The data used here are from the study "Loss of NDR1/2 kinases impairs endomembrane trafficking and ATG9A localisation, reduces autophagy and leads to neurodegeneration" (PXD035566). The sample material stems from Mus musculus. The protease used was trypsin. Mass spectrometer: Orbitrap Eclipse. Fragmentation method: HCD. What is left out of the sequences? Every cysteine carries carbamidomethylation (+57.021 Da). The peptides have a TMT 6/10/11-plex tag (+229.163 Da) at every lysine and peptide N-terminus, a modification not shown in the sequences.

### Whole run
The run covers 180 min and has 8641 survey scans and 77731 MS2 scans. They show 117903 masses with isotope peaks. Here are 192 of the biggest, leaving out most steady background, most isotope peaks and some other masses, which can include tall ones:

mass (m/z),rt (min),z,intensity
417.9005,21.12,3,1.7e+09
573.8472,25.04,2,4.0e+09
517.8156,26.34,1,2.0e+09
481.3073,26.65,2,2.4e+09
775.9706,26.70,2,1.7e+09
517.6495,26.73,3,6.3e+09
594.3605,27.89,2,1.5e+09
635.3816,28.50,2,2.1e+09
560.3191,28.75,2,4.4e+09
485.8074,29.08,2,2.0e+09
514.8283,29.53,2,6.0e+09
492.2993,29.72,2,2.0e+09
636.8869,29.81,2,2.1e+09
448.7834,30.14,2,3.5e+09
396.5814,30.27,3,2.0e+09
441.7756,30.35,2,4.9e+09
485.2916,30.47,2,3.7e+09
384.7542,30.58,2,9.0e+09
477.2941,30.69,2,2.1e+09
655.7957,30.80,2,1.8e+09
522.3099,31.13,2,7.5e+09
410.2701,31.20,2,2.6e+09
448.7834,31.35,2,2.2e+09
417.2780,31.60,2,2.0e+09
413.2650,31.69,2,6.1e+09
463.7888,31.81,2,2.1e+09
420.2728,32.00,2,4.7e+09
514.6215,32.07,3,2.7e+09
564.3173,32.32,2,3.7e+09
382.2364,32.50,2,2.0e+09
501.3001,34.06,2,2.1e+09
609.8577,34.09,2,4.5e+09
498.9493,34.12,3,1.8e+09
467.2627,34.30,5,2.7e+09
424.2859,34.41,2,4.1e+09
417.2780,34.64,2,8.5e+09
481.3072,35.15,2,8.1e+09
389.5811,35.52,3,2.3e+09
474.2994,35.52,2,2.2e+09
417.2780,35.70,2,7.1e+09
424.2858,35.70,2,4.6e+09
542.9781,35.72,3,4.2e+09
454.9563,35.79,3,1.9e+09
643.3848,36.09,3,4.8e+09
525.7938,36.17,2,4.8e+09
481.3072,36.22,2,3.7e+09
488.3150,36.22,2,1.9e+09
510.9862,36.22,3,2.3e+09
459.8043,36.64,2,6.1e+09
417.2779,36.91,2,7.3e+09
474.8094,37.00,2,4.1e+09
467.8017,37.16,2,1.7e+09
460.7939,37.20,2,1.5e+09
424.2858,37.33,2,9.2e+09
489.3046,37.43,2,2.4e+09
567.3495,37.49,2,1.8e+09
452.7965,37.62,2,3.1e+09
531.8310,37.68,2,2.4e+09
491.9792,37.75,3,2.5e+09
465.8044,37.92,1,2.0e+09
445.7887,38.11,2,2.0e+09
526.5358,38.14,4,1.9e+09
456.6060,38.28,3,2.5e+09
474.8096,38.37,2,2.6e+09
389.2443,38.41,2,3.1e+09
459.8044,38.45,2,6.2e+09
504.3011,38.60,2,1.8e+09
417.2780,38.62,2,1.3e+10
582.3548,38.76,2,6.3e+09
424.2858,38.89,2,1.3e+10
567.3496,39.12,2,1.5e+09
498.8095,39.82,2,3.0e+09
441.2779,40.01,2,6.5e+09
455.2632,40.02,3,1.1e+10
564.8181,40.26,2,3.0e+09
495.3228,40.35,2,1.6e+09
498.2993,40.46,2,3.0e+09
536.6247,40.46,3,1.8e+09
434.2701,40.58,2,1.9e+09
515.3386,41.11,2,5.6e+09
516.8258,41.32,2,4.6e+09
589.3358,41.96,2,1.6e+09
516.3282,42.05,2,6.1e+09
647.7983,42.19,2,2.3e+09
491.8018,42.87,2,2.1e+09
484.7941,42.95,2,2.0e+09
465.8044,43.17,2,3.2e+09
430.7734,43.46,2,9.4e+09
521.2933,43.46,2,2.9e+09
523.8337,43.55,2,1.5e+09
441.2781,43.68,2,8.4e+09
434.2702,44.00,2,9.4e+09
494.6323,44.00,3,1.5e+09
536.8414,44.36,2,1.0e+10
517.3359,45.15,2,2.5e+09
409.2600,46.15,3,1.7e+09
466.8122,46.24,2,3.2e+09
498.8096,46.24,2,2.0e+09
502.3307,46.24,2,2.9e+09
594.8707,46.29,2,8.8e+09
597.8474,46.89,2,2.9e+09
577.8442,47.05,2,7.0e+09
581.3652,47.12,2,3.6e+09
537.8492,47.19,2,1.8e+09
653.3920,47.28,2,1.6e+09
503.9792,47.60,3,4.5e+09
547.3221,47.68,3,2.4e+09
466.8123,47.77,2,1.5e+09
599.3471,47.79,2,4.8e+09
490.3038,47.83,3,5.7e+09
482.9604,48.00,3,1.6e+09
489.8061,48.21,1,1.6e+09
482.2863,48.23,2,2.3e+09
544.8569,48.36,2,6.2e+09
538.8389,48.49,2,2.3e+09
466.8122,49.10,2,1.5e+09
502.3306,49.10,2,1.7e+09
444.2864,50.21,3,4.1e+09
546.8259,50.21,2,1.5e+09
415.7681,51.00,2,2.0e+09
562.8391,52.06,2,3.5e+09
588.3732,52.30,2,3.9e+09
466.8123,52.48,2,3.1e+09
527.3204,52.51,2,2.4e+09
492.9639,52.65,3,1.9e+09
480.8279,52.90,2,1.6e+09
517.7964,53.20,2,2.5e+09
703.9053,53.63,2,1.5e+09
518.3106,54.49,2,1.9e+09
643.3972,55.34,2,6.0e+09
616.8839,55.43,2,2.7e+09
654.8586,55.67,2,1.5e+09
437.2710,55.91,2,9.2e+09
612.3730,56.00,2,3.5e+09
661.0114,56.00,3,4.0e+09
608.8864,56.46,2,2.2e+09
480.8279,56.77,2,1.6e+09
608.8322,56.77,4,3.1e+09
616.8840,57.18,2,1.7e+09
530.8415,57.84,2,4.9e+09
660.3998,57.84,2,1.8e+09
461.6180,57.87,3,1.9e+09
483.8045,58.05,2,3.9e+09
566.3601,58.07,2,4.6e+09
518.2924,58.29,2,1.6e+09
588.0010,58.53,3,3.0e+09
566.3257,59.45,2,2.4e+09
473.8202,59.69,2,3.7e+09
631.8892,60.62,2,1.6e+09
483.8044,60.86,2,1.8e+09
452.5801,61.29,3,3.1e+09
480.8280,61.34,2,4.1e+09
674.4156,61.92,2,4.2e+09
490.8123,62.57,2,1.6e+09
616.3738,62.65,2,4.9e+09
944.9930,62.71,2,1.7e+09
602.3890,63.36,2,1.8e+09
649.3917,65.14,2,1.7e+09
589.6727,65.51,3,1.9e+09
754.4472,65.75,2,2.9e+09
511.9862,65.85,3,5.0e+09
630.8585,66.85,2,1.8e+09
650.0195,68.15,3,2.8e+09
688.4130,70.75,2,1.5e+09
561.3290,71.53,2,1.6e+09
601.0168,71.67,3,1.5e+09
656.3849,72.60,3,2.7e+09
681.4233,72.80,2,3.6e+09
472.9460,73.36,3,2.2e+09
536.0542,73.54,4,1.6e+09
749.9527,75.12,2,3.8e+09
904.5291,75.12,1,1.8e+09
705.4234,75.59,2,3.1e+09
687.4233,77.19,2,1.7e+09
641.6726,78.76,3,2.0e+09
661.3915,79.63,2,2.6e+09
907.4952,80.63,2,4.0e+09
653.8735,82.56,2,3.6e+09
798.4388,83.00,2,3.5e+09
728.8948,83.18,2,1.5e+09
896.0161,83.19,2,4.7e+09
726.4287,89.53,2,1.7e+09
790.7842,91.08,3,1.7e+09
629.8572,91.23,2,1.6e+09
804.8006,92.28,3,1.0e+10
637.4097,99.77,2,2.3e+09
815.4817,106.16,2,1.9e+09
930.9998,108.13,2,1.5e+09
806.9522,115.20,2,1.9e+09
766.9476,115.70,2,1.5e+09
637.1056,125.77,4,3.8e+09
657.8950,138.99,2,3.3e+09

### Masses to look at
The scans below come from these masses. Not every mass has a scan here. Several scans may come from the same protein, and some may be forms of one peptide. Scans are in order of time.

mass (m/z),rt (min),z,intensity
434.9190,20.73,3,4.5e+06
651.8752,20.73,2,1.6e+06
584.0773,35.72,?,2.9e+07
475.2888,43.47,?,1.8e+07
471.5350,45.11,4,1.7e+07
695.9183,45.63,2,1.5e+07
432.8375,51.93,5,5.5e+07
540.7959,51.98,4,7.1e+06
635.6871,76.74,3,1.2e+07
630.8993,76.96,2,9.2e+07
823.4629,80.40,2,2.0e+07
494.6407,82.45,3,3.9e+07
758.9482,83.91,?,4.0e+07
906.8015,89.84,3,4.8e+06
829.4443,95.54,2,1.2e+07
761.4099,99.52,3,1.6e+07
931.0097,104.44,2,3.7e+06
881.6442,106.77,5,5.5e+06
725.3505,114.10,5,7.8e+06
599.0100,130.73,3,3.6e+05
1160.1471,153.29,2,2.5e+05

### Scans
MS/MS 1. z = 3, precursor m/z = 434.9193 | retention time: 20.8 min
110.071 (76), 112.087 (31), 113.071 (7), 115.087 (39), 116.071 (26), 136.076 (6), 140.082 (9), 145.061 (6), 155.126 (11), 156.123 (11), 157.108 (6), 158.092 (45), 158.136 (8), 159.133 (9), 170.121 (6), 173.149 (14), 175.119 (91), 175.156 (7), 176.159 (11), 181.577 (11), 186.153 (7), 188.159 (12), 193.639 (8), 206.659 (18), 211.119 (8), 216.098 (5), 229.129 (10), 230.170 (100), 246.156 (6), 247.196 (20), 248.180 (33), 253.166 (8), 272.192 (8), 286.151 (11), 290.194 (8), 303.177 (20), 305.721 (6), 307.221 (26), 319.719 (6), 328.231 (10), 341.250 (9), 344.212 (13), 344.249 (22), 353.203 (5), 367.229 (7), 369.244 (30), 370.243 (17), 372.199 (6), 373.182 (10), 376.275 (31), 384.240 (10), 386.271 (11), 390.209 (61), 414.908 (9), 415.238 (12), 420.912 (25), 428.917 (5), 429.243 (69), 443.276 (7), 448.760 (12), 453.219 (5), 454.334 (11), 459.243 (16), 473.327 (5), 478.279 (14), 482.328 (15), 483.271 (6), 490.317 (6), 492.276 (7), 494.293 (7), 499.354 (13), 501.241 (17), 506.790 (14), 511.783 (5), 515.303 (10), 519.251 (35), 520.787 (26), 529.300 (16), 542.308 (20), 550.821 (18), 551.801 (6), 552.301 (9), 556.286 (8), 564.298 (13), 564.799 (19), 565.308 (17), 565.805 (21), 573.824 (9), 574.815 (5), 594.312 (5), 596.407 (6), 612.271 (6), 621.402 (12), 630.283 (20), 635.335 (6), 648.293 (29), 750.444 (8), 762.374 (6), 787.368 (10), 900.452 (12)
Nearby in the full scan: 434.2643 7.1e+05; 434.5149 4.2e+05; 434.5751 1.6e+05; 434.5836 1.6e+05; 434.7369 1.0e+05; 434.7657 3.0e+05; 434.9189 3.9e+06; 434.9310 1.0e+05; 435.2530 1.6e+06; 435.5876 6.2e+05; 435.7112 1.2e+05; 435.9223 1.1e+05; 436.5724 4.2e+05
Likeliest peptide: RIREESGAR
Match probability: 99%
Other contenders: -
Protein: Poly(rC)-binding protein 1 (Pcbp1, P60335)
Peak assignments:
m/z 230.17: intact tag
m/z 175.12: y1
m/z 429.24: precursor-NH3^3
m/z 390.21: y4
m/z 158.09: y1-NH3
m/z 519.25: y5
m/z 112.09: imm R-NH3
m/z 648.29: y6
m/z 520.79: b7-NH3^2
m/z 303.18: y3
m/z 630.28: y6-H2O
m/z 501.24: y5-H2O
m/z 529.30: b7^2
m/z 459.24: y8^2
m/z 482.33: b2-NH3
m/z 499.35: b2
m/z 448.76: b5-NH3^2
m/z 900.45: y8-NH3
m/z 386.27: b1
m/z 286.15: y3-NH3
m/z 384.24: b4-NH3^2
m/z 229.13: y2-NH3
m/z 787.37: y7-NH3
m/z 328.23: b3^2
m/z 373.18: y4-NH3
m/z 193.64: b1^2
m/z 492.28: b6-NH3^2
m/z 319.72: b3-NH3^2
m/z 372.20: y4-H2O
m/z 157.11: y1-H2O
m/z 246.16: y2
m/z 216.10: internal SGA
m/z 428.92: precursor-H2O^3

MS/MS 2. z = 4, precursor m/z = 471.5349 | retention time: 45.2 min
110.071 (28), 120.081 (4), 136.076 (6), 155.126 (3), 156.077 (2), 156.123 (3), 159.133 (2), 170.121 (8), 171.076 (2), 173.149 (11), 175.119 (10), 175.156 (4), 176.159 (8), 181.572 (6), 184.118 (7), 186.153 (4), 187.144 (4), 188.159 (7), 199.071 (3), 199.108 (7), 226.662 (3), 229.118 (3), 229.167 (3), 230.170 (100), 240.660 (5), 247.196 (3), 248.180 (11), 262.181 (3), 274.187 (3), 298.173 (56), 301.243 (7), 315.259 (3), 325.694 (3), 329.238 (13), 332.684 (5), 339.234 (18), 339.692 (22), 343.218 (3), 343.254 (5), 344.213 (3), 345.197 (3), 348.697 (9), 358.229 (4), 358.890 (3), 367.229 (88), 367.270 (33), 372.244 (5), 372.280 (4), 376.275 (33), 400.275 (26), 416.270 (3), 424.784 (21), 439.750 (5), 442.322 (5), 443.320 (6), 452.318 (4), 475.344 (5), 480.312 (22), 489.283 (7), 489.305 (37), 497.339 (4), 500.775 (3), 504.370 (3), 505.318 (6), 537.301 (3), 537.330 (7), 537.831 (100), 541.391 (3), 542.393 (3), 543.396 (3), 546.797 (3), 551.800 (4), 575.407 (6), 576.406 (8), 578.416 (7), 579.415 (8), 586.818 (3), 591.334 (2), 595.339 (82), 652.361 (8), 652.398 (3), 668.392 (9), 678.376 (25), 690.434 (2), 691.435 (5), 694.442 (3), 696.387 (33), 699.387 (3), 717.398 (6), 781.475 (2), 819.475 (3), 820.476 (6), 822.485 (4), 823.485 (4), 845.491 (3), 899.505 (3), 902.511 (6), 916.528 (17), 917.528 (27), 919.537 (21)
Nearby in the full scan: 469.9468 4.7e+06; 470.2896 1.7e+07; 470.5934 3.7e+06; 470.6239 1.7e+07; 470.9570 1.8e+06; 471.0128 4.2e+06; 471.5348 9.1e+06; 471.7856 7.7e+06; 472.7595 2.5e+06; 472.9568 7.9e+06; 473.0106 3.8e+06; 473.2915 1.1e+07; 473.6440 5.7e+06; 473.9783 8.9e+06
Likeliest peptide: HLDTIPEDKK
Match probability: 99%
Other contenders: -
Protein: Cyclin-dependent kinase 14 (Cdk14, O35495)
Peak assignments:
m/z 230.17: intact tag
m/z 537.83: y5^2
m/z 367.23: b1
m/z 595.34: b3
m/z 298.17: b3^2
m/z 489.31: y4^2
m/z 367.27: y2^2
m/z 696.39: b4
m/z 376.28: y1
m/z 110.07: imm H
m/z 678.38: b4-H2O
m/z 480.31: b2
m/z 339.69: b4-H2O^2
m/z 424.78: y3^2
m/z 339.23: a1
m/z 348.70: b4^2
m/z 668.39: a4
m/z 184.12: b1^2
m/z 240.66: b2^2
m/z 452.32: a2
m/z 229.12: internal LD
m/z 699.39: internal PEDK
m/z 358.89: y5^3
m/z 416.27: y3-NH3^2

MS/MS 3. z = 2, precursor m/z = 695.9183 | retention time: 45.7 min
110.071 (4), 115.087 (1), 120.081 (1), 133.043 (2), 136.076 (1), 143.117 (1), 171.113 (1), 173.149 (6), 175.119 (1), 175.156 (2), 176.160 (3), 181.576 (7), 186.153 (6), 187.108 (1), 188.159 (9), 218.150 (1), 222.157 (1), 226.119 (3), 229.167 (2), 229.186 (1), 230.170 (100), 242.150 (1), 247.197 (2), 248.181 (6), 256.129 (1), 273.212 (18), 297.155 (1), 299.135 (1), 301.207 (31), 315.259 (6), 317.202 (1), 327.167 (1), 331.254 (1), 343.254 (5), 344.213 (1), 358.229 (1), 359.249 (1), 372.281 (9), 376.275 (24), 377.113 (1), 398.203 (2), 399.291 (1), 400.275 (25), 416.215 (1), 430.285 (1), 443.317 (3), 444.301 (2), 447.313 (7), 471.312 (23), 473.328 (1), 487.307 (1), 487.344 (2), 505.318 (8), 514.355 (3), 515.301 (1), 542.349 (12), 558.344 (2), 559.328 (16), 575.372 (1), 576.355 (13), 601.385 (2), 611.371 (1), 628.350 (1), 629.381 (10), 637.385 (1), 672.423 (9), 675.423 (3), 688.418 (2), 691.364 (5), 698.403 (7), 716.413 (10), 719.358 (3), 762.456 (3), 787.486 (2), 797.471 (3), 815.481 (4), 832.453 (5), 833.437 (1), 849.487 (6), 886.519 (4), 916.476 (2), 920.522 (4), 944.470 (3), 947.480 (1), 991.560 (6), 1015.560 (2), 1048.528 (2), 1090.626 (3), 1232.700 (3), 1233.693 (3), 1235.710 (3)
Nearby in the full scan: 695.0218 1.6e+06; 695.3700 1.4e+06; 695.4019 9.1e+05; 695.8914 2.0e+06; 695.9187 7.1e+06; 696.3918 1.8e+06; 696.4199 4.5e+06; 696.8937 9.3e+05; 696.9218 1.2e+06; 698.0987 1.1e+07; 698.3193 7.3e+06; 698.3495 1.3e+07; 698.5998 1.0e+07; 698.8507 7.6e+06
Likeliest peptide: AVAASSVAEK
Match probability: 99%
Other contenders: -
Protein: Junctophilin-4 (Jph4, Q80WT0)
Peak assignments:
m/z 230.17: intact tag
m/z 301.21: b1
m/z 400.28: b2
m/z 376.28: y1
m/z 471.31: b3
m/z 273.21: a1
m/z 559.33: y3-NH3
m/z 576.36: y3
m/z 542.35: b4
m/z 716.41: b6
m/z 629.38: b5
m/z 372.28: a2
m/z 505.32: y2
m/z 698.40: b6-H2O
m/z 991.56: y8
m/z 849.49: y6
m/z 832.45: y6-NH3
m/z 886.52: b8
m/z 920.52: y7
m/z 815.48: b7
m/z 762.46: y5
m/z 675.42: y4
m/z 797.47: b7-H2O
m/z 1090.63: y9
m/z 443.32: a3
m/z 514.36: a4
m/z 1015.56: b9
m/z 688.42: a6
m/z 558.34: y3-H2O
m/z 601.39: a5
m/z 787.49: a7
m/z 242.15: internal VAA
m/z 611.37: b5-H2O
m/z 487.31: y2-H2O
m/z 143.12: internal VA-CO
m/z 359.25: y1-NH3
m/z 171.11: internal VA
m/z 187.11: internal SV
Further peaks fit a co-eluting peptide: LTDCPQAK (2+, m/z 695.89): b2 444.30, y2 447.31, y3 575.37, y4 672.42, b4 719.36, b6 944.47, y6 947.48, y7 1048.53

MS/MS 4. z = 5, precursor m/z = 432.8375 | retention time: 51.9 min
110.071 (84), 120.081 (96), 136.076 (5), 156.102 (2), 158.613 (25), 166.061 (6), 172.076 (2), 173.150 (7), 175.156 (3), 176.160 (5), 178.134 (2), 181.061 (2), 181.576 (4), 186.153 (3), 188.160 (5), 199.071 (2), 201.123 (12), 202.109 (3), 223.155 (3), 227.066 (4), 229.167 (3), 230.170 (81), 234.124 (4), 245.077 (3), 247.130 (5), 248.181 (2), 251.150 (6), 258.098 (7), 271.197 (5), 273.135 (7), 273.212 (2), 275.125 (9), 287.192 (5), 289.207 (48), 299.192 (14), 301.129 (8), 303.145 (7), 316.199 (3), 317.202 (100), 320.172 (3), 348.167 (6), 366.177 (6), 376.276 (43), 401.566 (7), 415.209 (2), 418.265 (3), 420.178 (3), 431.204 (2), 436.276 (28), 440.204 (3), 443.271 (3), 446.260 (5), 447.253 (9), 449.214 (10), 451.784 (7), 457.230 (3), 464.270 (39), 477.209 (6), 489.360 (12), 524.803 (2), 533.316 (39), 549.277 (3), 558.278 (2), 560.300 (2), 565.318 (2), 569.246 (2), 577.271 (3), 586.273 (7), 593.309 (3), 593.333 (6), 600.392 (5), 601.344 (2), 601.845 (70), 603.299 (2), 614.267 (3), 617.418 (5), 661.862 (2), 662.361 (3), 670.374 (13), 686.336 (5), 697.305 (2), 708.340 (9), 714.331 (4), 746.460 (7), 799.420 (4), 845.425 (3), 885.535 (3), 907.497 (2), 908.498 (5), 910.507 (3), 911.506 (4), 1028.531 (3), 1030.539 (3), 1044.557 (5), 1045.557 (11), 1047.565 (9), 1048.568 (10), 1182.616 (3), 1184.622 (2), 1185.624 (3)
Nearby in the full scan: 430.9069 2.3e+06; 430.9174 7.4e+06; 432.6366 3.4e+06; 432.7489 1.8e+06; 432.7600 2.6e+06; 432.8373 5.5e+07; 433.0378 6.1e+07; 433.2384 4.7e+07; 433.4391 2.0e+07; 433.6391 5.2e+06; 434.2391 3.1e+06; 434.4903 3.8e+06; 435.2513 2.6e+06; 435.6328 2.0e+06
Likeliest peptide: SFEDIHHYREQIK
Match probability: 99%
Other contenders: -
Protein: Isoform 2B of GTPase KRas (Kras, P32883-2) (or a close relative)
Peak assignments:
m/z 317.20: b1
m/z 120.08: imm F
m/z 110.07: imm H
m/z 230.17: intact tag
m/z 601.85: y7^2
m/z 289.21: a1
m/z 376.28: y1
m/z 464.27: b2
m/z 533.32: y6^2
m/z 436.28: a2
m/z 670.37: y8^2
m/z 489.36: y2
m/z 449.21: internal YRE
m/z 447.25: y8^3
m/z 275.13: internal HH
m/z 708.34: b4
m/z 301.13: internal HY
m/z 273.14: internal HY-CO
m/z 451.78: y5^2
m/z 401.57: y7^3
m/z 746.46: y4
m/z 586.27: internal HYRE
m/z 593.33: y7-NH3^2
m/z 366.18: internal DIH
m/z 251.15: internal IH
m/z 617.42: y3
m/z 446.26: b2-H2O
m/z 136.08: imm Y
m/z 600.39: y3-NH3
m/z 247.13: internal HH-CO
m/z 227.07: internal ED-H2O
m/z 457.23: internal HYR
m/z 885.54: y5-NH3
m/z 320.17: internal YR
m/z 662.36: y8-NH3^2+i
m/z 443.27: y5-NH3^2
m/z 223.16: internal IH-CO
m/z 593.31: b3
m/z 245.08: internal ED
m/z 577.27: internal YREQ
m/z 524.80: y6-NH3^2
m/z 661.86: y8-NH3^2
m/z 431.20: internal YRE-H2O
m/z 565.32: a3

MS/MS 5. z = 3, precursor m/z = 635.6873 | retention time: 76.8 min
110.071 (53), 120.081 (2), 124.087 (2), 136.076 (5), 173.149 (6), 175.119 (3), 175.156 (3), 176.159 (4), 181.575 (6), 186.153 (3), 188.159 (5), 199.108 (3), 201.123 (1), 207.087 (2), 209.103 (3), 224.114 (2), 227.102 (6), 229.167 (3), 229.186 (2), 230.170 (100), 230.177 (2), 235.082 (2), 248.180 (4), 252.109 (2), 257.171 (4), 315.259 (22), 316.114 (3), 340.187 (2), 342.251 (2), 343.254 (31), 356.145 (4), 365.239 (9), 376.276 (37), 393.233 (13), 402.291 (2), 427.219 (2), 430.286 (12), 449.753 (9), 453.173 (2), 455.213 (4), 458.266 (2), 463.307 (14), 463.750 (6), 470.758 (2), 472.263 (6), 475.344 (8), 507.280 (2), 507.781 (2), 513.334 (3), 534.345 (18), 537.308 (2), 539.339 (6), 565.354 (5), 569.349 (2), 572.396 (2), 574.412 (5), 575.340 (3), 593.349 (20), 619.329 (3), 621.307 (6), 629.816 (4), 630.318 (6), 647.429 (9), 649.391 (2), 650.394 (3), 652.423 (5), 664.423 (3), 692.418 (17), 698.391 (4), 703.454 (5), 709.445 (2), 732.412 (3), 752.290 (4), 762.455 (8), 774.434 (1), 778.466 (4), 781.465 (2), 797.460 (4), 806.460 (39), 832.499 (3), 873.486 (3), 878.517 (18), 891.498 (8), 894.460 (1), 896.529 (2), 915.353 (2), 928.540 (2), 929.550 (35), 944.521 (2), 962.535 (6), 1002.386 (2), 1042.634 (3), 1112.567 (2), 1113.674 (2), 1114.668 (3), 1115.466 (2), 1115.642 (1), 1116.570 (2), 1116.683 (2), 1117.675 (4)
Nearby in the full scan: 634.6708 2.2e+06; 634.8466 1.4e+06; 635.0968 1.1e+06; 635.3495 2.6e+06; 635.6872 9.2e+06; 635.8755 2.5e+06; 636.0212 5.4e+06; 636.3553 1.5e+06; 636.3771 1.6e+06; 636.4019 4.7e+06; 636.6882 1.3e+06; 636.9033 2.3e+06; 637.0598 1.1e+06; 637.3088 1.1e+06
Likeliest peptide: LSYVNHAEDLASK
Match probability: 99%
Other contenders: -
Protein: Cyclin-dependent kinase 14 (Cdk14, O35495)
Peak assignments:
m/z 230.17: intact tag
m/z 110.07: imm H
m/z 806.46: b5
m/z 376.28: y1
m/z 343.25: b1
m/z 315.26: a1
m/z 593.35: b3
m/z 534.35: y3
m/z 692.42: b4
m/z 463.31: y2
m/z 430.29: b2
m/z 647.43: y4
m/z 891.50: y6
m/z 762.46: y5
m/z 621.31: b9-NH3^2
m/z 463.75: b6-NH3^2
m/z 962.54: y7
m/z 472.26: b6^2
m/z 565.35: a3
m/z 136.08: imm Y
m/z 778.47: a5
m/z 629.82: b9^2
m/z 209.10: internal HA
m/z 664.42: a4
m/z 575.34: b3-H2O
m/z 873.49: y6-H2O
m/z 316.11: internal AED
m/z 507.78: b7^2
m/z 252.11: internal NH
m/z 224.11: internal NH-CO
m/z 402.29: a2
m/z 453.17: internal HAED
m/z 944.52: y7-H2O

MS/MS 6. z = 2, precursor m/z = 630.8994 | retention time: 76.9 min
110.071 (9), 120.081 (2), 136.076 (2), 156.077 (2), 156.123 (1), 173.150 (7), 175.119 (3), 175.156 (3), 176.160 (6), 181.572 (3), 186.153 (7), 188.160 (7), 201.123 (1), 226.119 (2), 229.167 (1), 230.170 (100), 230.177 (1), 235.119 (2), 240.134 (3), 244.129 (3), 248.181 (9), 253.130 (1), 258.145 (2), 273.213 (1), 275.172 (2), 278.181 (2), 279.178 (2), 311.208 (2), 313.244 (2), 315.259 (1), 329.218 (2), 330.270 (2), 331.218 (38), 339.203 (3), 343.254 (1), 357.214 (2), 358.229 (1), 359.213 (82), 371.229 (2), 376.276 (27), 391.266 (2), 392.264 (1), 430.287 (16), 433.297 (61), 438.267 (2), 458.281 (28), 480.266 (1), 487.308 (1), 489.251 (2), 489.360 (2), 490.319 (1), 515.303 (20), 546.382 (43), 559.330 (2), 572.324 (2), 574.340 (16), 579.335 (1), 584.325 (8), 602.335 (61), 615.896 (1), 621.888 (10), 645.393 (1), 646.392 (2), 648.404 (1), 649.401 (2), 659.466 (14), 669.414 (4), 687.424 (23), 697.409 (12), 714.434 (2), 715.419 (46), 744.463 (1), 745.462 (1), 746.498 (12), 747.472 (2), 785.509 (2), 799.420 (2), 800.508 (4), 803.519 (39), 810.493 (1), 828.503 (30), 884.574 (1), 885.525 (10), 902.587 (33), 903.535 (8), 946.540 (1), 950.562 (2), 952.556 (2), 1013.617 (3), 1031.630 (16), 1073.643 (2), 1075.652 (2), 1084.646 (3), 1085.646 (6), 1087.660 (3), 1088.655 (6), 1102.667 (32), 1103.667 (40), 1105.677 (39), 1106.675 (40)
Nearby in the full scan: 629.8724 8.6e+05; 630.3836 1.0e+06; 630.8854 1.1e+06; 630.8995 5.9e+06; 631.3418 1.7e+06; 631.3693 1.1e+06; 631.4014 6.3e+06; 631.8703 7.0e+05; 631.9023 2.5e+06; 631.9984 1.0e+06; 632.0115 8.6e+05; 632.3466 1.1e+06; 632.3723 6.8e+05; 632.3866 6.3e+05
Likeliest peptide: EVGSIIGK
Match probability: 99%
Other contenders: -
Protein: Poly(rC)-binding protein 1 (Pcbp1, P60335) (or a close relative)
Peak assignments:
m/z 230.17: intact tag
m/z 359.21: b1
m/z 433.30: y2
m/z 602.34: b4
m/z 715.42: b5
m/z 546.38: y3
m/z 803.52: y6
m/z 331.22: a1
m/z 902.59: y7
m/z 828.50: b6
m/z 458.28: b2
m/z 376.28: y1
m/z 687.42: a5
m/z 515.30: b3
m/z 574.34: a4
m/z 430.29: a2
m/z 659.47: y4
m/z 697.41: b5-H2O
m/z 746.50: y5
m/z 885.53: b7
m/z 584.33: b4-H2O
m/z 800.51: a6
m/z 240.13: internal GSI-H2O
m/z 244.13: internal VGS
m/z 258.15: internal GSI
m/z 357.21: internal VGSI
m/z 226.12: internal VGS-H2O
m/z 785.51: y6-H2O
m/z 371.23: internal GSII
m/z 201.12: internal SI
m/z 810.49: b6-H2O
m/z 884.57: y7-H2O
m/z 487.31: a3

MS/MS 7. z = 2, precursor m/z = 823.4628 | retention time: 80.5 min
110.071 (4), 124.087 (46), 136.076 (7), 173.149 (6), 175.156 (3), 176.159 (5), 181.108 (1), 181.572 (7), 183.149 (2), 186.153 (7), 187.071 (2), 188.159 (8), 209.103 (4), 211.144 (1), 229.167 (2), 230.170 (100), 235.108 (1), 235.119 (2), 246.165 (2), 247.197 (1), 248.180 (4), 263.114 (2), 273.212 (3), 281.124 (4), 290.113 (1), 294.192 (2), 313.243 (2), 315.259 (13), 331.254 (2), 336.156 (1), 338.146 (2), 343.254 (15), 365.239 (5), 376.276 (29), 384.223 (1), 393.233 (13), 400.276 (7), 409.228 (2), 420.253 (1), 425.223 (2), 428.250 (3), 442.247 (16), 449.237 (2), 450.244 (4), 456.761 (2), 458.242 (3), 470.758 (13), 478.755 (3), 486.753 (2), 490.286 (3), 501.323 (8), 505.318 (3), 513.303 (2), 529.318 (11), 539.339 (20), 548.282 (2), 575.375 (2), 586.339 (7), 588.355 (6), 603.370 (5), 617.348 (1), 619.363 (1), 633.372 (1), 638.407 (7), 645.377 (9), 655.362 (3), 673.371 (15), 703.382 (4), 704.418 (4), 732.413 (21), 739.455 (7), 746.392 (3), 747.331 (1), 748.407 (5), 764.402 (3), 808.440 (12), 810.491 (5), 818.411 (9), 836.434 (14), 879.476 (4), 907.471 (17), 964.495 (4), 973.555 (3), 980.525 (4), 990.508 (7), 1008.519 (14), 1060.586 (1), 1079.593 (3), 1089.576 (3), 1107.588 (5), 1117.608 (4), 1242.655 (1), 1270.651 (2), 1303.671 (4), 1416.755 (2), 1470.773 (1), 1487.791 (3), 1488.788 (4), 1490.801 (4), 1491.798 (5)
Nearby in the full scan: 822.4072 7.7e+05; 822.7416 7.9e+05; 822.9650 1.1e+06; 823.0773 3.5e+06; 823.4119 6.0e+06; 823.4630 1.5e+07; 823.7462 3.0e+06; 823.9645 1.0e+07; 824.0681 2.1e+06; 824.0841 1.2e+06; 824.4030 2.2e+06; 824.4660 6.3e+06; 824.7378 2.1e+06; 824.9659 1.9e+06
Likeliest peptide: LGEGSYATVYK
Match probability: 99%
Other contenders: -
Protein: Cyclin-dependent kinase 14 (Cdk14, O35495)
Peak assignments:
m/z 230.17: intact tag
m/z 376.28: y1
m/z 539.34: y2
m/z 907.47: b7
m/z 343.25: b1
m/z 673.37: b5
m/z 1008.52: b8
m/z 836.43: b6
m/z 315.26: a1
m/z 808.44: a6
m/z 529.32: b3
m/z 645.38: a5
m/z 501.32: a3
m/z 990.51: b8-H2O
m/z 586.34: b4
m/z 400.28: b2
m/z 136.08: imm Y
m/z 739.46: y4
m/z 638.41: y3
m/z 810.49: y5
m/z 1107.59: b9
m/z 980.53: a8
m/z 879.48: a7
m/z 1117.61: y8
m/z 1303.67: y10
m/z 1089.58: b9-H2O
m/z 973.56: y6
m/z 655.36: b5-H2O
m/z 1079.59: a9
m/z 1270.65: b10
m/z 1242.66: a10
m/z 1060.59: y7
m/z 336.16: internal YAT

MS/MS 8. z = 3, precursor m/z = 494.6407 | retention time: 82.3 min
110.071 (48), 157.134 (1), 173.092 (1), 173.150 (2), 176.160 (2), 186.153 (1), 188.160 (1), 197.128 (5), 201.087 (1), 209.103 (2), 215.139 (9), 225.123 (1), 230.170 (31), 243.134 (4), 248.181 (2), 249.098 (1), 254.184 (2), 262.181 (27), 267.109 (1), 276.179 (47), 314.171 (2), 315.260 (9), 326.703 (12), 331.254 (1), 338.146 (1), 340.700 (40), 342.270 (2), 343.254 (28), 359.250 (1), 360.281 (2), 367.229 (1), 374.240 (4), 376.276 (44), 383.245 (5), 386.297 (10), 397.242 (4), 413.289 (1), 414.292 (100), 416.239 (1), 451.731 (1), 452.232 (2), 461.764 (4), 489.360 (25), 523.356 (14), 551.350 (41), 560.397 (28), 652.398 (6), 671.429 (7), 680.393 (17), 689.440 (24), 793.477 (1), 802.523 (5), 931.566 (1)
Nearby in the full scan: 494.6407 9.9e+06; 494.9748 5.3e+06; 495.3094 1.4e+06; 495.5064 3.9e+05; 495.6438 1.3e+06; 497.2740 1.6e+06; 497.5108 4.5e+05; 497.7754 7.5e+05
Likeliest peptide: LAHEIEALK
Match probability: 99%
Other contenders: -
Protein: Nardilysin (Nrdc, Q8BHG1)
Peak assignments:
m/z 414.29: b2
m/z 110.07: imm H
m/z 276.18: b3^2
m/z 376.28: y1
m/z 551.35: b3
m/z 340.70: b4^2
m/z 230.17: intact tag
m/z 343.25: b1
m/z 560.40: y3
m/z 489.36: y2
m/z 689.44: y4
m/z 680.39: b4
m/z 523.36: a3
m/z 386.30: a2
m/z 315.26: a1
m/z 215.14: internal EI-CO
m/z 671.43: y4-H2O
m/z 652.40: a4
m/z 802.52: y5
m/z 397.24: b5^2
m/z 243.13: internal EI
m/z 461.76: b6^2
m/z 209.10: internal AH
m/z 314.17: internal IEA
m/z 225.12: internal EI-H2O
m/z 249.10: internal HE-H2O
m/z 173.09: internal EA-CO
m/z 201.09: internal EA
m/z 267.11: internal HE
m/z 359.25: y1-NH3
m/z 338.15: internal AHE
m/z 931.57: y6
m/z 793.48: b5

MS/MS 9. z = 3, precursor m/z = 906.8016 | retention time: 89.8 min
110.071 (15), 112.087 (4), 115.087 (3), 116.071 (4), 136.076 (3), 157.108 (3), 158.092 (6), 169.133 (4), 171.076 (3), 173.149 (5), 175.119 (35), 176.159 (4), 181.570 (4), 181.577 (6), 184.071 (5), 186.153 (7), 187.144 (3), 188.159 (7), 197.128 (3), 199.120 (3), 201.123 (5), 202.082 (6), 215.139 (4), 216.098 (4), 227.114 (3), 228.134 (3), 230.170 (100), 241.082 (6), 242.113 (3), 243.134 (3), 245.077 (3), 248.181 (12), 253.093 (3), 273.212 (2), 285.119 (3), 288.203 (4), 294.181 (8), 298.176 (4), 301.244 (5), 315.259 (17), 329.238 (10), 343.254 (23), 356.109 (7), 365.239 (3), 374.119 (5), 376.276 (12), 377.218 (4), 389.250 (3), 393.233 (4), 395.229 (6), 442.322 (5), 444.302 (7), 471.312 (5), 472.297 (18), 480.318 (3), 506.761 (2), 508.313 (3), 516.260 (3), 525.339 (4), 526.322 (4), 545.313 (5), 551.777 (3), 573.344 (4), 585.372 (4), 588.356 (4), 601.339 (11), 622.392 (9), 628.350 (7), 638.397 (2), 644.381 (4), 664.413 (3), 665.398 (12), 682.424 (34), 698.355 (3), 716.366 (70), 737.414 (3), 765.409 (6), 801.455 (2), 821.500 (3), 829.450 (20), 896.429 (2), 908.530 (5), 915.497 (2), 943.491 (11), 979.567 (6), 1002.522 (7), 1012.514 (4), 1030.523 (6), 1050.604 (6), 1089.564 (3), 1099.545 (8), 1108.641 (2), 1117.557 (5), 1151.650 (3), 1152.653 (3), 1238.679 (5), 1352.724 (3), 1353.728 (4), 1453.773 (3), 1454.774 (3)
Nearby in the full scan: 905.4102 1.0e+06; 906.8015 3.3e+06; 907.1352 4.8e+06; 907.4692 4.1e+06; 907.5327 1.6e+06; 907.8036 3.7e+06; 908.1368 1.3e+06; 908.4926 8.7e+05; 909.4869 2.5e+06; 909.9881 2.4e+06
Likeliest peptide: LEEDINSSMTNSTAASRPPVTLR
Match probability: 99%
Other contenders: -
Protein: Poly(rC)-binding protein 1 (Pcbp1, P60335)
Peak assignments:
m/z 230.17: intact tag
m/z 716.37: b4
m/z 175.12: y1
m/z 682.42: y6
m/z 343.25: b1
m/z 829.45: b5
m/z 472.30: b2
m/z 315.26: a1
m/z 665.40: y6-NH3
m/z 943.49: b6
m/z 601.34: b3
m/z 1099.55: b8-H2O
m/z 294.18: internal PPV
m/z 444.30: a2
m/z 356.11: internal EED-H2O
m/z 979.57: y9-NH3
m/z 395.23: internal PPVT
m/z 1050.60: y10-NH3
m/z 158.09: y1-NH3
m/z 202.08: internal NS
m/z 1030.52: b7
m/z 1117.56: b8
m/z 908.53: y8-NH3
m/z 1238.68: y12-NH3
m/z 201.12: internal VT
m/z 374.12: internal EED
m/z 184.07: internal NS-H2O
m/z 573.34: a3
m/z 585.37: y5
m/z 112.09: imm R-NH3
m/z 1012.51: b7-H2O
m/z 288.20: y2
m/z 215.14: internal TL
m/z 216.10: internal TN
m/z 1353.73: y13-NH3+i
m/z 169.13: internal PV-CO
m/z 298.18: internal PVT
m/z 389.25: y3
m/z 1152.65: y11-NH3+i
m/z 1352.72: y13-NH3
m/z 228.13: internal IN
m/z 1454.77: y14-NH3+i
m/z 1089.56: a8
m/z 187.14: internal TL-CO
m/z 698.36: b4-H2O
m/z 245.08: internal ED
m/z 1453.77: y14-NH3
m/z 157.11: y1-H2O
m/z 664.41: y6-H2O
m/z 508.31: internal PPVTL
m/z 197.13: internal PV
m/z 1151.65: y11-NH3
m/z 821.50: y7-NH3
m/z 801.46: a5
m/z 915.50: a6

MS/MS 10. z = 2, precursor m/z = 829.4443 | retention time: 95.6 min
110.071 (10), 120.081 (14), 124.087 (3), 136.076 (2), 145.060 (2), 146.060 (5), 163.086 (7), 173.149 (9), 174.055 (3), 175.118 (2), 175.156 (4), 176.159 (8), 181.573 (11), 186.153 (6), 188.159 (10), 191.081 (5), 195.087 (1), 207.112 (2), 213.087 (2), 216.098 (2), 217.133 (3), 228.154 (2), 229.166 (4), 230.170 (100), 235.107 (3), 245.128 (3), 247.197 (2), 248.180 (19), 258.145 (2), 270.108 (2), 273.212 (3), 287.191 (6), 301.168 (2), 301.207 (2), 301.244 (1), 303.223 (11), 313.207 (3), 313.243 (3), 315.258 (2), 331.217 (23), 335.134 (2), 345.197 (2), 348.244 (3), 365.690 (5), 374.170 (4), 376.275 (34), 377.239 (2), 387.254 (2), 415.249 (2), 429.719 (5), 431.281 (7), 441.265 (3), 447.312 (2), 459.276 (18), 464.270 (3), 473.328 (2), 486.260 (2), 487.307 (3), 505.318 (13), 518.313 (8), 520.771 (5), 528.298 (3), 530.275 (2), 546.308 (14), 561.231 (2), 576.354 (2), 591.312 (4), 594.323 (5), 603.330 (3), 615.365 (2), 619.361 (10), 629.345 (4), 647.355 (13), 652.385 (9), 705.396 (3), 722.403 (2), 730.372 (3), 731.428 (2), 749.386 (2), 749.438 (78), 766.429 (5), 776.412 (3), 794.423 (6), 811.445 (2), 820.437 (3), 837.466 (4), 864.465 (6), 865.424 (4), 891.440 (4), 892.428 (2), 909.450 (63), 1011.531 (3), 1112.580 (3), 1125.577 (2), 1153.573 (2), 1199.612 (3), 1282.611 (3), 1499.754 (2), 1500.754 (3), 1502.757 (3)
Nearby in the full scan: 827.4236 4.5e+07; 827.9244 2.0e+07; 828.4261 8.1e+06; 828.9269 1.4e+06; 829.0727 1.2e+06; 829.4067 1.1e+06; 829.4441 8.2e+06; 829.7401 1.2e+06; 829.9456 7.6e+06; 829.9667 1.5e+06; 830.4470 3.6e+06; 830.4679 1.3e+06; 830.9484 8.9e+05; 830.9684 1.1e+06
Likeliest peptide: TQSTFDPFEK
Match probability: 99%
Other contenders: -
Protein: Cyclin-dependent kinase 14 (Cdk14, O35495)
Peak assignments:
m/z 230.17: intact tag
m/z 749.44: y4
m/z 909.45: b6
m/z 376.28: y1
m/z 331.22: b1
m/z 459.28: b2
m/z 120.08: imm F
m/z 546.31: b3
m/z 647.36: b4
m/z 505.32: y2
m/z 303.22: a1
m/z 619.36: a4
m/z 652.39: y3
m/z 518.31: a3
m/z 431.28: a2
m/z 794.42: b5
m/z 864.47: y5
m/z 766.43: a5
m/z 629.35: b4-H2O
m/z 891.44: b6-H2O
m/z 374.17: internal PFE
m/z 217.13: internal PF-CO
m/z 441.27: b2-H2O
m/z 487.31: y2-H2O
m/z 1011.53: y6
m/z 1282.61: b9
m/z 776.41: b5-H2O
m/z 1112.58: y7
m/z 1199.61: y8
m/z 528.30: b3-H2O
m/z 245.13: internal PF
m/z 820.44: precursor-H2O^2
m/z 1125.58: a8
m/z 731.43: y4-H2O
m/z 892.43: b6-NH3
m/z 1153.57: b8
m/z 213.09: internal DP
m/z 216.10: internal QS

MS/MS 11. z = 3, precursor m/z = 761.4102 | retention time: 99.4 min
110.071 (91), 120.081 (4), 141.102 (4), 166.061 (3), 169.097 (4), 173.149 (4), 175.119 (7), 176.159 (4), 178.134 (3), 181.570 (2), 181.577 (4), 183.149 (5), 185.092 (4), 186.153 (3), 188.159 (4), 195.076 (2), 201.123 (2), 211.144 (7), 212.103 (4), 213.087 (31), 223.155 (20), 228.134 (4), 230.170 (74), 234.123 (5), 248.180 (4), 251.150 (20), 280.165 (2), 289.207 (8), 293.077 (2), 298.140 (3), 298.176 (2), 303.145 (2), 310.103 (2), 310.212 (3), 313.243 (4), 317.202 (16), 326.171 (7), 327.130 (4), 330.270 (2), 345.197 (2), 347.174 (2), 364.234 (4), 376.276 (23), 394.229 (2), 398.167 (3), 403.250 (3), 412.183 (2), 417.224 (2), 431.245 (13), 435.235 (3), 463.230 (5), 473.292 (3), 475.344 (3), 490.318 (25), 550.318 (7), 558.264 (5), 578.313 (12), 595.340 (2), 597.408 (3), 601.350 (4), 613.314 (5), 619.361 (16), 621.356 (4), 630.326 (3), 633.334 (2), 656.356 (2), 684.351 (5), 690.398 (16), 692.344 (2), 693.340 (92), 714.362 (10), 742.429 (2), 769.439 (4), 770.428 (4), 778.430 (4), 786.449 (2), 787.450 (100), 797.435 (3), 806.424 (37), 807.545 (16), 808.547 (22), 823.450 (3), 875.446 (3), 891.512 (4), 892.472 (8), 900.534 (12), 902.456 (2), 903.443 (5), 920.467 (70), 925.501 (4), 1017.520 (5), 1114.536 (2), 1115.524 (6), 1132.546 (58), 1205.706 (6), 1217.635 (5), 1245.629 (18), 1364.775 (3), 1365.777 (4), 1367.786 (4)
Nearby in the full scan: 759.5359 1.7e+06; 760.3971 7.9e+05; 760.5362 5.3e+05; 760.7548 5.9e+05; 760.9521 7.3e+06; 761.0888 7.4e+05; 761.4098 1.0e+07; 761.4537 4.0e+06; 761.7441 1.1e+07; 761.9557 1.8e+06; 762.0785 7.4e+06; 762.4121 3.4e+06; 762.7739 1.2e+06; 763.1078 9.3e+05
Likeliest peptide: SNFDLNPDLHLPAENK
Match probability: 99%
Other contenders: -
Protein: Nardilysin (Nrdc, Q8BHG1)
Peak assignments:
m/z 787.45: y5
m/z 693.34: b4
m/z 110.07: imm H
m/z 230.17: intact tag
m/z 920.47: b6
m/z 1132.55: b8
m/z 806.42: b5
m/z 213.09: internal PD
m/z 490.32: y2
m/z 376.28: y1
m/z 251.15: internal LH
m/z 223.16: internal LH-CO
m/z 1245.63: b9
m/z 317.20: b1
m/z 690.40: y4
m/z 619.36: y3
m/z 431.25: b2
m/z 900.53: y6
m/z 578.31: b3
m/z 892.47: a6
m/z 289.21: a1
m/z 211.14: internal LP
m/z 550.32: a3
m/z 326.17: internal PDL
m/z 1115.52: b8-NH3
m/z 903.44: b6-NH3
m/z 183.15: internal LP-CO
m/z 1217.64: a9
m/z 1017.52: b7
m/z 463.23: internal PDLH
m/z 185.09: internal PD-CO
m/z 169.10: internal PA
m/z 120.08: imm F
m/z 141.10: internal PA-CO
m/z 770.43: y5-NH3
m/z 228.13: internal LN
m/z 364.23: internal LHL
m/z 778.43: a5
m/z 769.44: y5-H2O
m/z 212.10: internal NP
m/z 327.13: internal NPD
m/z 601.35: y3-H2O
m/z 473.29: y2-NH3
m/z 298.14: internal PAE
m/z 403.25: a2
m/z 412.18: internal PAEN
m/z 902.46: b6-H2O
m/z 1114.54: b8-H2O
m/z 394.23: y5^2

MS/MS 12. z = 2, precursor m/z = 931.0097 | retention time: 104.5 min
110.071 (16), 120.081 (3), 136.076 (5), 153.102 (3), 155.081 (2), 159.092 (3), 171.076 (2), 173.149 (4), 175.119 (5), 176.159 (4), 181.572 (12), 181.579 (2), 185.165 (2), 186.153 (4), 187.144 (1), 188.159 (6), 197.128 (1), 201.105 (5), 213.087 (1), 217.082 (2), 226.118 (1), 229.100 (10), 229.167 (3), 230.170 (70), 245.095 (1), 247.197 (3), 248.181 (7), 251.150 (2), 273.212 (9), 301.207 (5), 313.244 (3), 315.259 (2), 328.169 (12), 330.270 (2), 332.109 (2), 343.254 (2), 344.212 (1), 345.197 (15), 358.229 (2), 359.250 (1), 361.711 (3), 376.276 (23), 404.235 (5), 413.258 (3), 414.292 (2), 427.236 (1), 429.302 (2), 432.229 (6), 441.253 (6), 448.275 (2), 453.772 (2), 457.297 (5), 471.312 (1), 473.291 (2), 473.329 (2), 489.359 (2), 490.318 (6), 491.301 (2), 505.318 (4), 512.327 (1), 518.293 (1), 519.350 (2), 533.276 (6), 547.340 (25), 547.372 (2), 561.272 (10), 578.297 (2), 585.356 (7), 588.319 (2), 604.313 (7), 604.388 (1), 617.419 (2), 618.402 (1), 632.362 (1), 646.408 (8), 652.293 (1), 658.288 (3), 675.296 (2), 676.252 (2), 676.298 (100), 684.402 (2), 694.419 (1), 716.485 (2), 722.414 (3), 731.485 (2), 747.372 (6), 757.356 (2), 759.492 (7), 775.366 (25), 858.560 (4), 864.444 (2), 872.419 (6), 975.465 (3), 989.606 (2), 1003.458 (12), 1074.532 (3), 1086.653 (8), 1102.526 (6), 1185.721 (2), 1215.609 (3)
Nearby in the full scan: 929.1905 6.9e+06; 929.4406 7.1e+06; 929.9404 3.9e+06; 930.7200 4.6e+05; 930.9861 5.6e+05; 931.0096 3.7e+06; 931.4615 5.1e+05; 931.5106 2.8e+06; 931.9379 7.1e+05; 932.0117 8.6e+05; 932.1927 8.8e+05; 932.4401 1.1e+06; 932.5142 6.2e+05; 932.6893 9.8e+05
Likeliest peptide: DSEDVPMVLVGNK
Match probability: 99%
Other contenders: -
Protein: Isoform 2B of GTPase KRas (Kras, P32883-2) (or a close relative)
Peak assignments:
m/z 676.30: b4
m/z 230.17: intact tag
m/z 775.37: b5
m/z 547.34: y3
m/z 376.28: y1
m/z 345.20: b1
m/z 1003.46: b7
m/z 328.17: internal VPM
m/z 561.27: b3
m/z 229.10: internal PM
m/z 1086.65: y8
m/z 646.41: y4
m/z 759.49: y5
m/z 747.37: a5
m/z 441.25: internal PMVL
m/z 1102.53: b8
m/z 490.32: y2
m/z 872.42: b6
m/z 432.23: b2
m/z 533.28: a3
m/z 404.24: a2
m/z 201.11: internal PM-CO
m/z 858.56: y6
m/z 658.29: b4-H2O
m/z 975.47: a7
m/z 1074.53: a8
m/z 1215.61: b9
m/z 217.08: internal SE
m/z 332.11: internal SED
m/z 1185.72: y9
m/z 757.36: b5-H2O
m/z 473.29: y2-NH3
m/z 989.61: y7
m/z 427.24: internal VPMV
m/z 197.13: internal VP
m/z 359.25: y1-NH3

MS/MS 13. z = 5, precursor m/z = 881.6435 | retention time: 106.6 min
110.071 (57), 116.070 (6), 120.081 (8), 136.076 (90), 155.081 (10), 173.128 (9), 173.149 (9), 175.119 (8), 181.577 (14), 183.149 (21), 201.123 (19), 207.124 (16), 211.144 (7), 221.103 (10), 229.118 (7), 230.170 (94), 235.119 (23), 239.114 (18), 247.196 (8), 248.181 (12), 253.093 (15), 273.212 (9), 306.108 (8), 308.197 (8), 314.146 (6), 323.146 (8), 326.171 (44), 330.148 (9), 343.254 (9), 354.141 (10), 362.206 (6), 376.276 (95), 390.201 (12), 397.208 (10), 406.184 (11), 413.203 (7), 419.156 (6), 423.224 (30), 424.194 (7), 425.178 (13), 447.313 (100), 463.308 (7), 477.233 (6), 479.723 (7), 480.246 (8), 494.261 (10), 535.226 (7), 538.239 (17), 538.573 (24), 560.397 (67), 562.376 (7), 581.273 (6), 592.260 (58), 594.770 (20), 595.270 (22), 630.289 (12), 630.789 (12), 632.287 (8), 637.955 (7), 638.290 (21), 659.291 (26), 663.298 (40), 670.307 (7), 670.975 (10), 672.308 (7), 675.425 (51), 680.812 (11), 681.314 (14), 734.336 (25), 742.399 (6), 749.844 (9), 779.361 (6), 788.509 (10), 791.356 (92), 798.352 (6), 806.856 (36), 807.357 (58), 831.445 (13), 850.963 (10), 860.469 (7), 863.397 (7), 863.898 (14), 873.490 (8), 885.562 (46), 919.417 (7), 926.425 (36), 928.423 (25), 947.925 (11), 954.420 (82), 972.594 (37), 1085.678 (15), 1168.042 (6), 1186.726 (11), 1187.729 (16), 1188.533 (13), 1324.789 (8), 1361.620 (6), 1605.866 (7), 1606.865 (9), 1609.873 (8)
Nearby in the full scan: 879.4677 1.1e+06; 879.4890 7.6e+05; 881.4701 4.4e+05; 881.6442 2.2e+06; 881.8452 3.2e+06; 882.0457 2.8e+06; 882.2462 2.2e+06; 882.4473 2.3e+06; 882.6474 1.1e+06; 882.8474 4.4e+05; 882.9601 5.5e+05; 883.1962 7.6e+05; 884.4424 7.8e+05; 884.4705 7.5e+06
Likeliest peptide: CSDAAGYPHATHDLEGPPLDAYSIQGQHTISPLDLAK
Match probability: 99%
Other contenders: -
Protein: Poly(rC)-binding protein 1 (Pcbp1, P60335)
Peak assignments:
m/z 447.31: y2
m/z 376.28: y1
m/z 230.17: intact tag
m/z 791.36: b6
m/z 136.08: imm Y
m/z 954.42: b7
m/z 560.40: y3
m/z 592.26: b3
m/z 807.36: b13^2+i
m/z 110.07: imm H
m/z 675.43: y4
m/z 885.56: y6
m/z 326.17: internal PLD
m/z 663.30: b4
m/z 972.59: y7
m/z 926.43: a7
m/z 806.86: b13^2
m/z 423.22: internal PPLD
m/z 659.29: internal PHATHD
m/z 734.34: b5
m/z 538.57: b13^3+i
m/z 235.12: internal PH
m/z 595.27: b9^2+i
m/z 183.15: internal PL-CO
m/z 594.77: b9^2
m/z 201.12: internal SI
m/z 239.11: internal TH
m/z 538.24: b13^3
m/z 207.12: internal PH-CO
m/z 1187.73: y9+i
m/z 253.09: internal HD
m/z 1085.68: y8
m/z 863.90: b14^2+i
m/z 681.31: b11^2+i
m/z 425.18: internal ATHD
m/z 1188.53: b9
m/z 630.79: b10^2+i
m/z 390.20: b1
m/z 630.29: b10^2
m/z 1186.73: y9
m/z 680.81: b11^2
m/z 788.51: y5
m/z 155.08: internal GP
m/z 221.10: internal TH-H2O
m/z 354.14: internal THD
m/z 397.21: internal LEGP
m/z 494.26: internal PPLDA
m/z 173.13: internal SI-CO
m/z 323.15: internal GQH
m/z 308.20: internal PPL
m/z 863.40: b14^2
m/z 670.31: b17^3
m/z 211.14: internal PL
m/z 413.20: internal SPLD
m/z 637.96: b16^3
m/z 229.12: internal DL
m/z 424.19: internal GQHT
m/z 477.23: b2
m/z 362.21: a1
m/z 314.15: internal QGQ

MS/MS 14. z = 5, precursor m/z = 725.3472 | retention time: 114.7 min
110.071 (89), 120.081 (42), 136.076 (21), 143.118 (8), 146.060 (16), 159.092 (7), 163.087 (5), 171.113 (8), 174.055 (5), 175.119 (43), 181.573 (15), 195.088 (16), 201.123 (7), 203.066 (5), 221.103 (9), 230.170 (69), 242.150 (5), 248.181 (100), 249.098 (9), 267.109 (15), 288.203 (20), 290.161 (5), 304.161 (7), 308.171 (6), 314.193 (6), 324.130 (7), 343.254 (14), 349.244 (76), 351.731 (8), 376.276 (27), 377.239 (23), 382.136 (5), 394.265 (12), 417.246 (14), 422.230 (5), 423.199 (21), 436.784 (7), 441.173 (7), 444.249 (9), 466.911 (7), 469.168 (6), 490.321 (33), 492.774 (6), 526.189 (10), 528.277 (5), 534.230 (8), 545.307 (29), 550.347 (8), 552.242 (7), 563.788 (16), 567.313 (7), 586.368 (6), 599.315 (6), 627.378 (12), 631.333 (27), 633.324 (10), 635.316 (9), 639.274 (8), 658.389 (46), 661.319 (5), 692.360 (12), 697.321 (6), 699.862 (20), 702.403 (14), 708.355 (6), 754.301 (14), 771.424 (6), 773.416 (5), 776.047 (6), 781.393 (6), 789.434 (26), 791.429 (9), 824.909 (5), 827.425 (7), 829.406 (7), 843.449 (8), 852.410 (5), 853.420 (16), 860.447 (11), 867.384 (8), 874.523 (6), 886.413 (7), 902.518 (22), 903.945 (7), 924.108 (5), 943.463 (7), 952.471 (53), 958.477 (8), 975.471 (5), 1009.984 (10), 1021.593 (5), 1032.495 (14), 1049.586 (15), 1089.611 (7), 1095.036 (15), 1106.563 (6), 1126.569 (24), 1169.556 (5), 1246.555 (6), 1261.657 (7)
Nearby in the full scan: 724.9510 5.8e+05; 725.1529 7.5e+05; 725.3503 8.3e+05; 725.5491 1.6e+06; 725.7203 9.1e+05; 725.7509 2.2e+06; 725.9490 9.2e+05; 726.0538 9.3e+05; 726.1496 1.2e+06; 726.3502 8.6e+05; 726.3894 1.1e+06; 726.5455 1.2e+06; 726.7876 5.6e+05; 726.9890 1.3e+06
Likeliest peptide: unknown
Several fragments fit a peptide of similar m/z: LFPDSLFPADSEHNK (3+, m/z 725.72): y1 376.28, b2 490.32, y3 627.38, b4 702.40, b5 789.43, y5 843.45, b6 902.52, y6 958.48, b7 1049.59, y8 1126.57

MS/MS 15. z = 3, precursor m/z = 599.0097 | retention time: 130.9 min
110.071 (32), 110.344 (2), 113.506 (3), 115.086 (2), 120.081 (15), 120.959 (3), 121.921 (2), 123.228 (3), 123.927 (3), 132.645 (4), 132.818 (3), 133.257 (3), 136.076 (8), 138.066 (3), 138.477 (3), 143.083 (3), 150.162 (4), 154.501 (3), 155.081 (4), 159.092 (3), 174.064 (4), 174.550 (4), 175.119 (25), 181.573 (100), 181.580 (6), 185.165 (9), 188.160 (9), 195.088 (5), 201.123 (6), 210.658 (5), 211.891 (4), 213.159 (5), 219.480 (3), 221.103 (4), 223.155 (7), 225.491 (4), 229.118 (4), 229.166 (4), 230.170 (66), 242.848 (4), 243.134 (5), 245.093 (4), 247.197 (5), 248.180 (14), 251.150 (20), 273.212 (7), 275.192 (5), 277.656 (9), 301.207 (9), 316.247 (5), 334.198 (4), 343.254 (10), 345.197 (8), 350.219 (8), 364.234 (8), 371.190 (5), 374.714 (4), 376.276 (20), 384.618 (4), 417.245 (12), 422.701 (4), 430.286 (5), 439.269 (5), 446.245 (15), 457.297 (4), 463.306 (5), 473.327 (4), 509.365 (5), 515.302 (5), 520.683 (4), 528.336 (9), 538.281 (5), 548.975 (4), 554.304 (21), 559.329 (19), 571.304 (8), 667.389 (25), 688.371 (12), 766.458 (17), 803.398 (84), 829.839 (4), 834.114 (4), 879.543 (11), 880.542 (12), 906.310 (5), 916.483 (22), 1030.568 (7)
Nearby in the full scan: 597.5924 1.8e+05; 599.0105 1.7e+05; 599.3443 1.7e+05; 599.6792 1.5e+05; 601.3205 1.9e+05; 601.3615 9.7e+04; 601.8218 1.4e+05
Likeliest peptide: DTIEDILVLHLER
Match probability: 99%
Other contenders: -
Protein: Type II inositol 1,4,5-trisphosphate 5-phosphatase (Inpp5b, Q8K337)
Peak assignments:
m/z 803.40: b5
m/z 230.17: intact tag
m/z 110.07: imm H
m/z 175.12: y1
m/z 667.39: y5
m/z 916.48: b6
m/z 554.30: y4
m/z 559.33: b3
m/z 766.46: y6
m/z 446.25: b2
m/z 688.37: b4
m/z 417.25: y3
m/z 879.54: y7
m/z 277.66: y4^2
m/z 350.22: internal VLH
m/z 345.20: b1
m/z 364.23: internal LHL
m/z 463.31: internal LVLH
m/z 334.20: y5^2

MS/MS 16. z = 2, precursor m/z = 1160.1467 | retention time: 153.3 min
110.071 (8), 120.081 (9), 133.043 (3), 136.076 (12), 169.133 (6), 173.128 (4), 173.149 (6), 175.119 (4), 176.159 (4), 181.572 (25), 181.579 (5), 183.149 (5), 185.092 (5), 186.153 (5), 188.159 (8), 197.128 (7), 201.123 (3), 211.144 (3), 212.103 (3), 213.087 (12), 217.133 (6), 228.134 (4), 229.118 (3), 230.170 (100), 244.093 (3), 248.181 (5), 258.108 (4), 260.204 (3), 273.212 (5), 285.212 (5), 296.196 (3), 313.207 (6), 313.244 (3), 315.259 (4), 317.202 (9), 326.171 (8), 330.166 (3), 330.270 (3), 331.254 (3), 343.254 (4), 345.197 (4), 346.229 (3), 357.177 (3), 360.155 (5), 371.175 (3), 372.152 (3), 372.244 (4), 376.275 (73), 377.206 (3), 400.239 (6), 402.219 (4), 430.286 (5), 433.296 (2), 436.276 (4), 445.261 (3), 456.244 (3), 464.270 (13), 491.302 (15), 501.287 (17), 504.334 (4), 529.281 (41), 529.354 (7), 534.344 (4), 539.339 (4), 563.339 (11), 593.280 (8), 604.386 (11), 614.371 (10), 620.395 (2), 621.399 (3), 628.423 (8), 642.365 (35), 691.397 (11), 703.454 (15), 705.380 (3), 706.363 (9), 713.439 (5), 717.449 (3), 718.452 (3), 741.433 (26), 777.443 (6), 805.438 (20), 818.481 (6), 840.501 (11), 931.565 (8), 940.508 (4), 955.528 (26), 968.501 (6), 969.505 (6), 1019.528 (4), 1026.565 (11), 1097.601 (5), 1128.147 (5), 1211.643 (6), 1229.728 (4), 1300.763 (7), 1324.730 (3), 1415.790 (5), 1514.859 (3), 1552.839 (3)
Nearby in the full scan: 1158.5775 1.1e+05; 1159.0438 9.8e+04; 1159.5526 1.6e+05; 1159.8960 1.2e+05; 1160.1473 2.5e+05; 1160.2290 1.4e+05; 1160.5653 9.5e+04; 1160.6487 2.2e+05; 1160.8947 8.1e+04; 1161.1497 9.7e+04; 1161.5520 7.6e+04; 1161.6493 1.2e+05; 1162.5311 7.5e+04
Likeliest peptide: M(ox)SEIVVDAAGGIIDVIDK
Match probability: 99%
Other contenders: -
Protein: Dipeptidyl peptidase 8 (Dpp8, Q80YA7)
Peak assignments:
m/z 230.17: intact tag
m/z 376.28: y1
m/z 529.28: b3-CH4SO
m/z 642.37: b4-CH4SO
m/z 741.43: b5-CH4SO
m/z 955.53: b7-CH4SO
m/z 805.44: b5
m/z 703.45: y4
m/z 491.30: y2
m/z 840.50: b6-CH4SO
m/z 604.39: y3
m/z 1026.57: b8-CH4SO
m/z 706.36: b4
m/z 593.28: b3
m/z 931.57: y6
m/z 1300.76: y11
m/z 1211.64: b11-CH4SO
m/z 818.48: y5
m/z 400.24: b2-CH4SO
m/z 1128.15: precursor-CH4SO^2
m/z 1415.79: y12
m/z 1097.60: b9-CH4SO
m/z 228.13: internal GGI
m/z 1019.53: b7
m/z 1229.73: y10
m/z 258.11: internal DAA
m/z 377.21: b1
m/z 330.17: internal SEI
m/z 1552.84: b14-CH4SO
m/z 1514.86: y13
m/z 1324.73: b12-CH4SO
m/z 357.18: internal VDAA

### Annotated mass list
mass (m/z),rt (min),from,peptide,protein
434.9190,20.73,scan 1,RIREESGAR,Pcbp1
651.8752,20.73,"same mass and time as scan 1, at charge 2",RIREESGAR,Pcbp1
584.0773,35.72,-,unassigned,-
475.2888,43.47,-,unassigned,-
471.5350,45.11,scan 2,HLDTIPEDKK,Cdk14
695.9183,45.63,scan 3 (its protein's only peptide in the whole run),AVAASSVAEK,Jph4 (rests on one peptide)
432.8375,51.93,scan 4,SFEDIHHYREQIK,Kras (or a close relative)
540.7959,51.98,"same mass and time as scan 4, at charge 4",SFEDIHHYREQIK,Kras (or a close relative)
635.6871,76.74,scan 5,LSYVNHAEDLASK,Cdk14
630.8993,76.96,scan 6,EVGSIIGK,Pcbp1 (or a close relative)
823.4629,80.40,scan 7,LGEGSYATVYK,Cdk14
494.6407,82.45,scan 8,LAHEIEALK,Nrdc
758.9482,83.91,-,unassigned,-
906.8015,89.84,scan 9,LEEDINSSMTNSTAASRPPVTLR,Pcbp1
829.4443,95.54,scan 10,TQSTFDPFEK,Cdk14
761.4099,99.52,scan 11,SNFDLNPDLHLPAENK,Nrdc
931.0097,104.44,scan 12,DSEDVPMVLVGNK,Kras (or a close relative)
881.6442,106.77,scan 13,CSDAAGYPHATHDLEGPPLDAYSIQGQHTISPLDLAK,Pcbp1
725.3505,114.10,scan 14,unassigned,-
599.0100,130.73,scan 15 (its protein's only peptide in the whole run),DTIEDILVLHLER,Inpp5b (rests on one peptide)
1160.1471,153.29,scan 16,M(ox)SEIVVDAAGGIIDVIDK,Dpp8

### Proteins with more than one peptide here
- Scans 1, 6, 9 and 13: 4 peptides of Poly(rC)-binding protein 1 (Pcbp1, P60335). These scans cover residues 24-31, 38-46, 79-101 and 201-237 of its 356 residues. 1 of the peptides could also come from a close relative.
- Scans 2, 5, 7 and 10: 4 peptides of Cyclin-dependent kinase 14 (Cdk14, O35495). These scans cover residues 61-70, 76-85, 141-151 and 386-398 of its 469 residues.
- Scans 4 and 12: 2 peptides of Isoform 2B of GTPase KRas (Kras, P32883-2). These scans cover residues 89-101 and 105-117 of its 188 residues. Each could also come from a close relative.
- Scans 8 and 11: 2 peptides of Nardilysin (Nrdc, Q8BHG1). These scans cover residues 657-672 and 1064-1072 of its 1161 residues.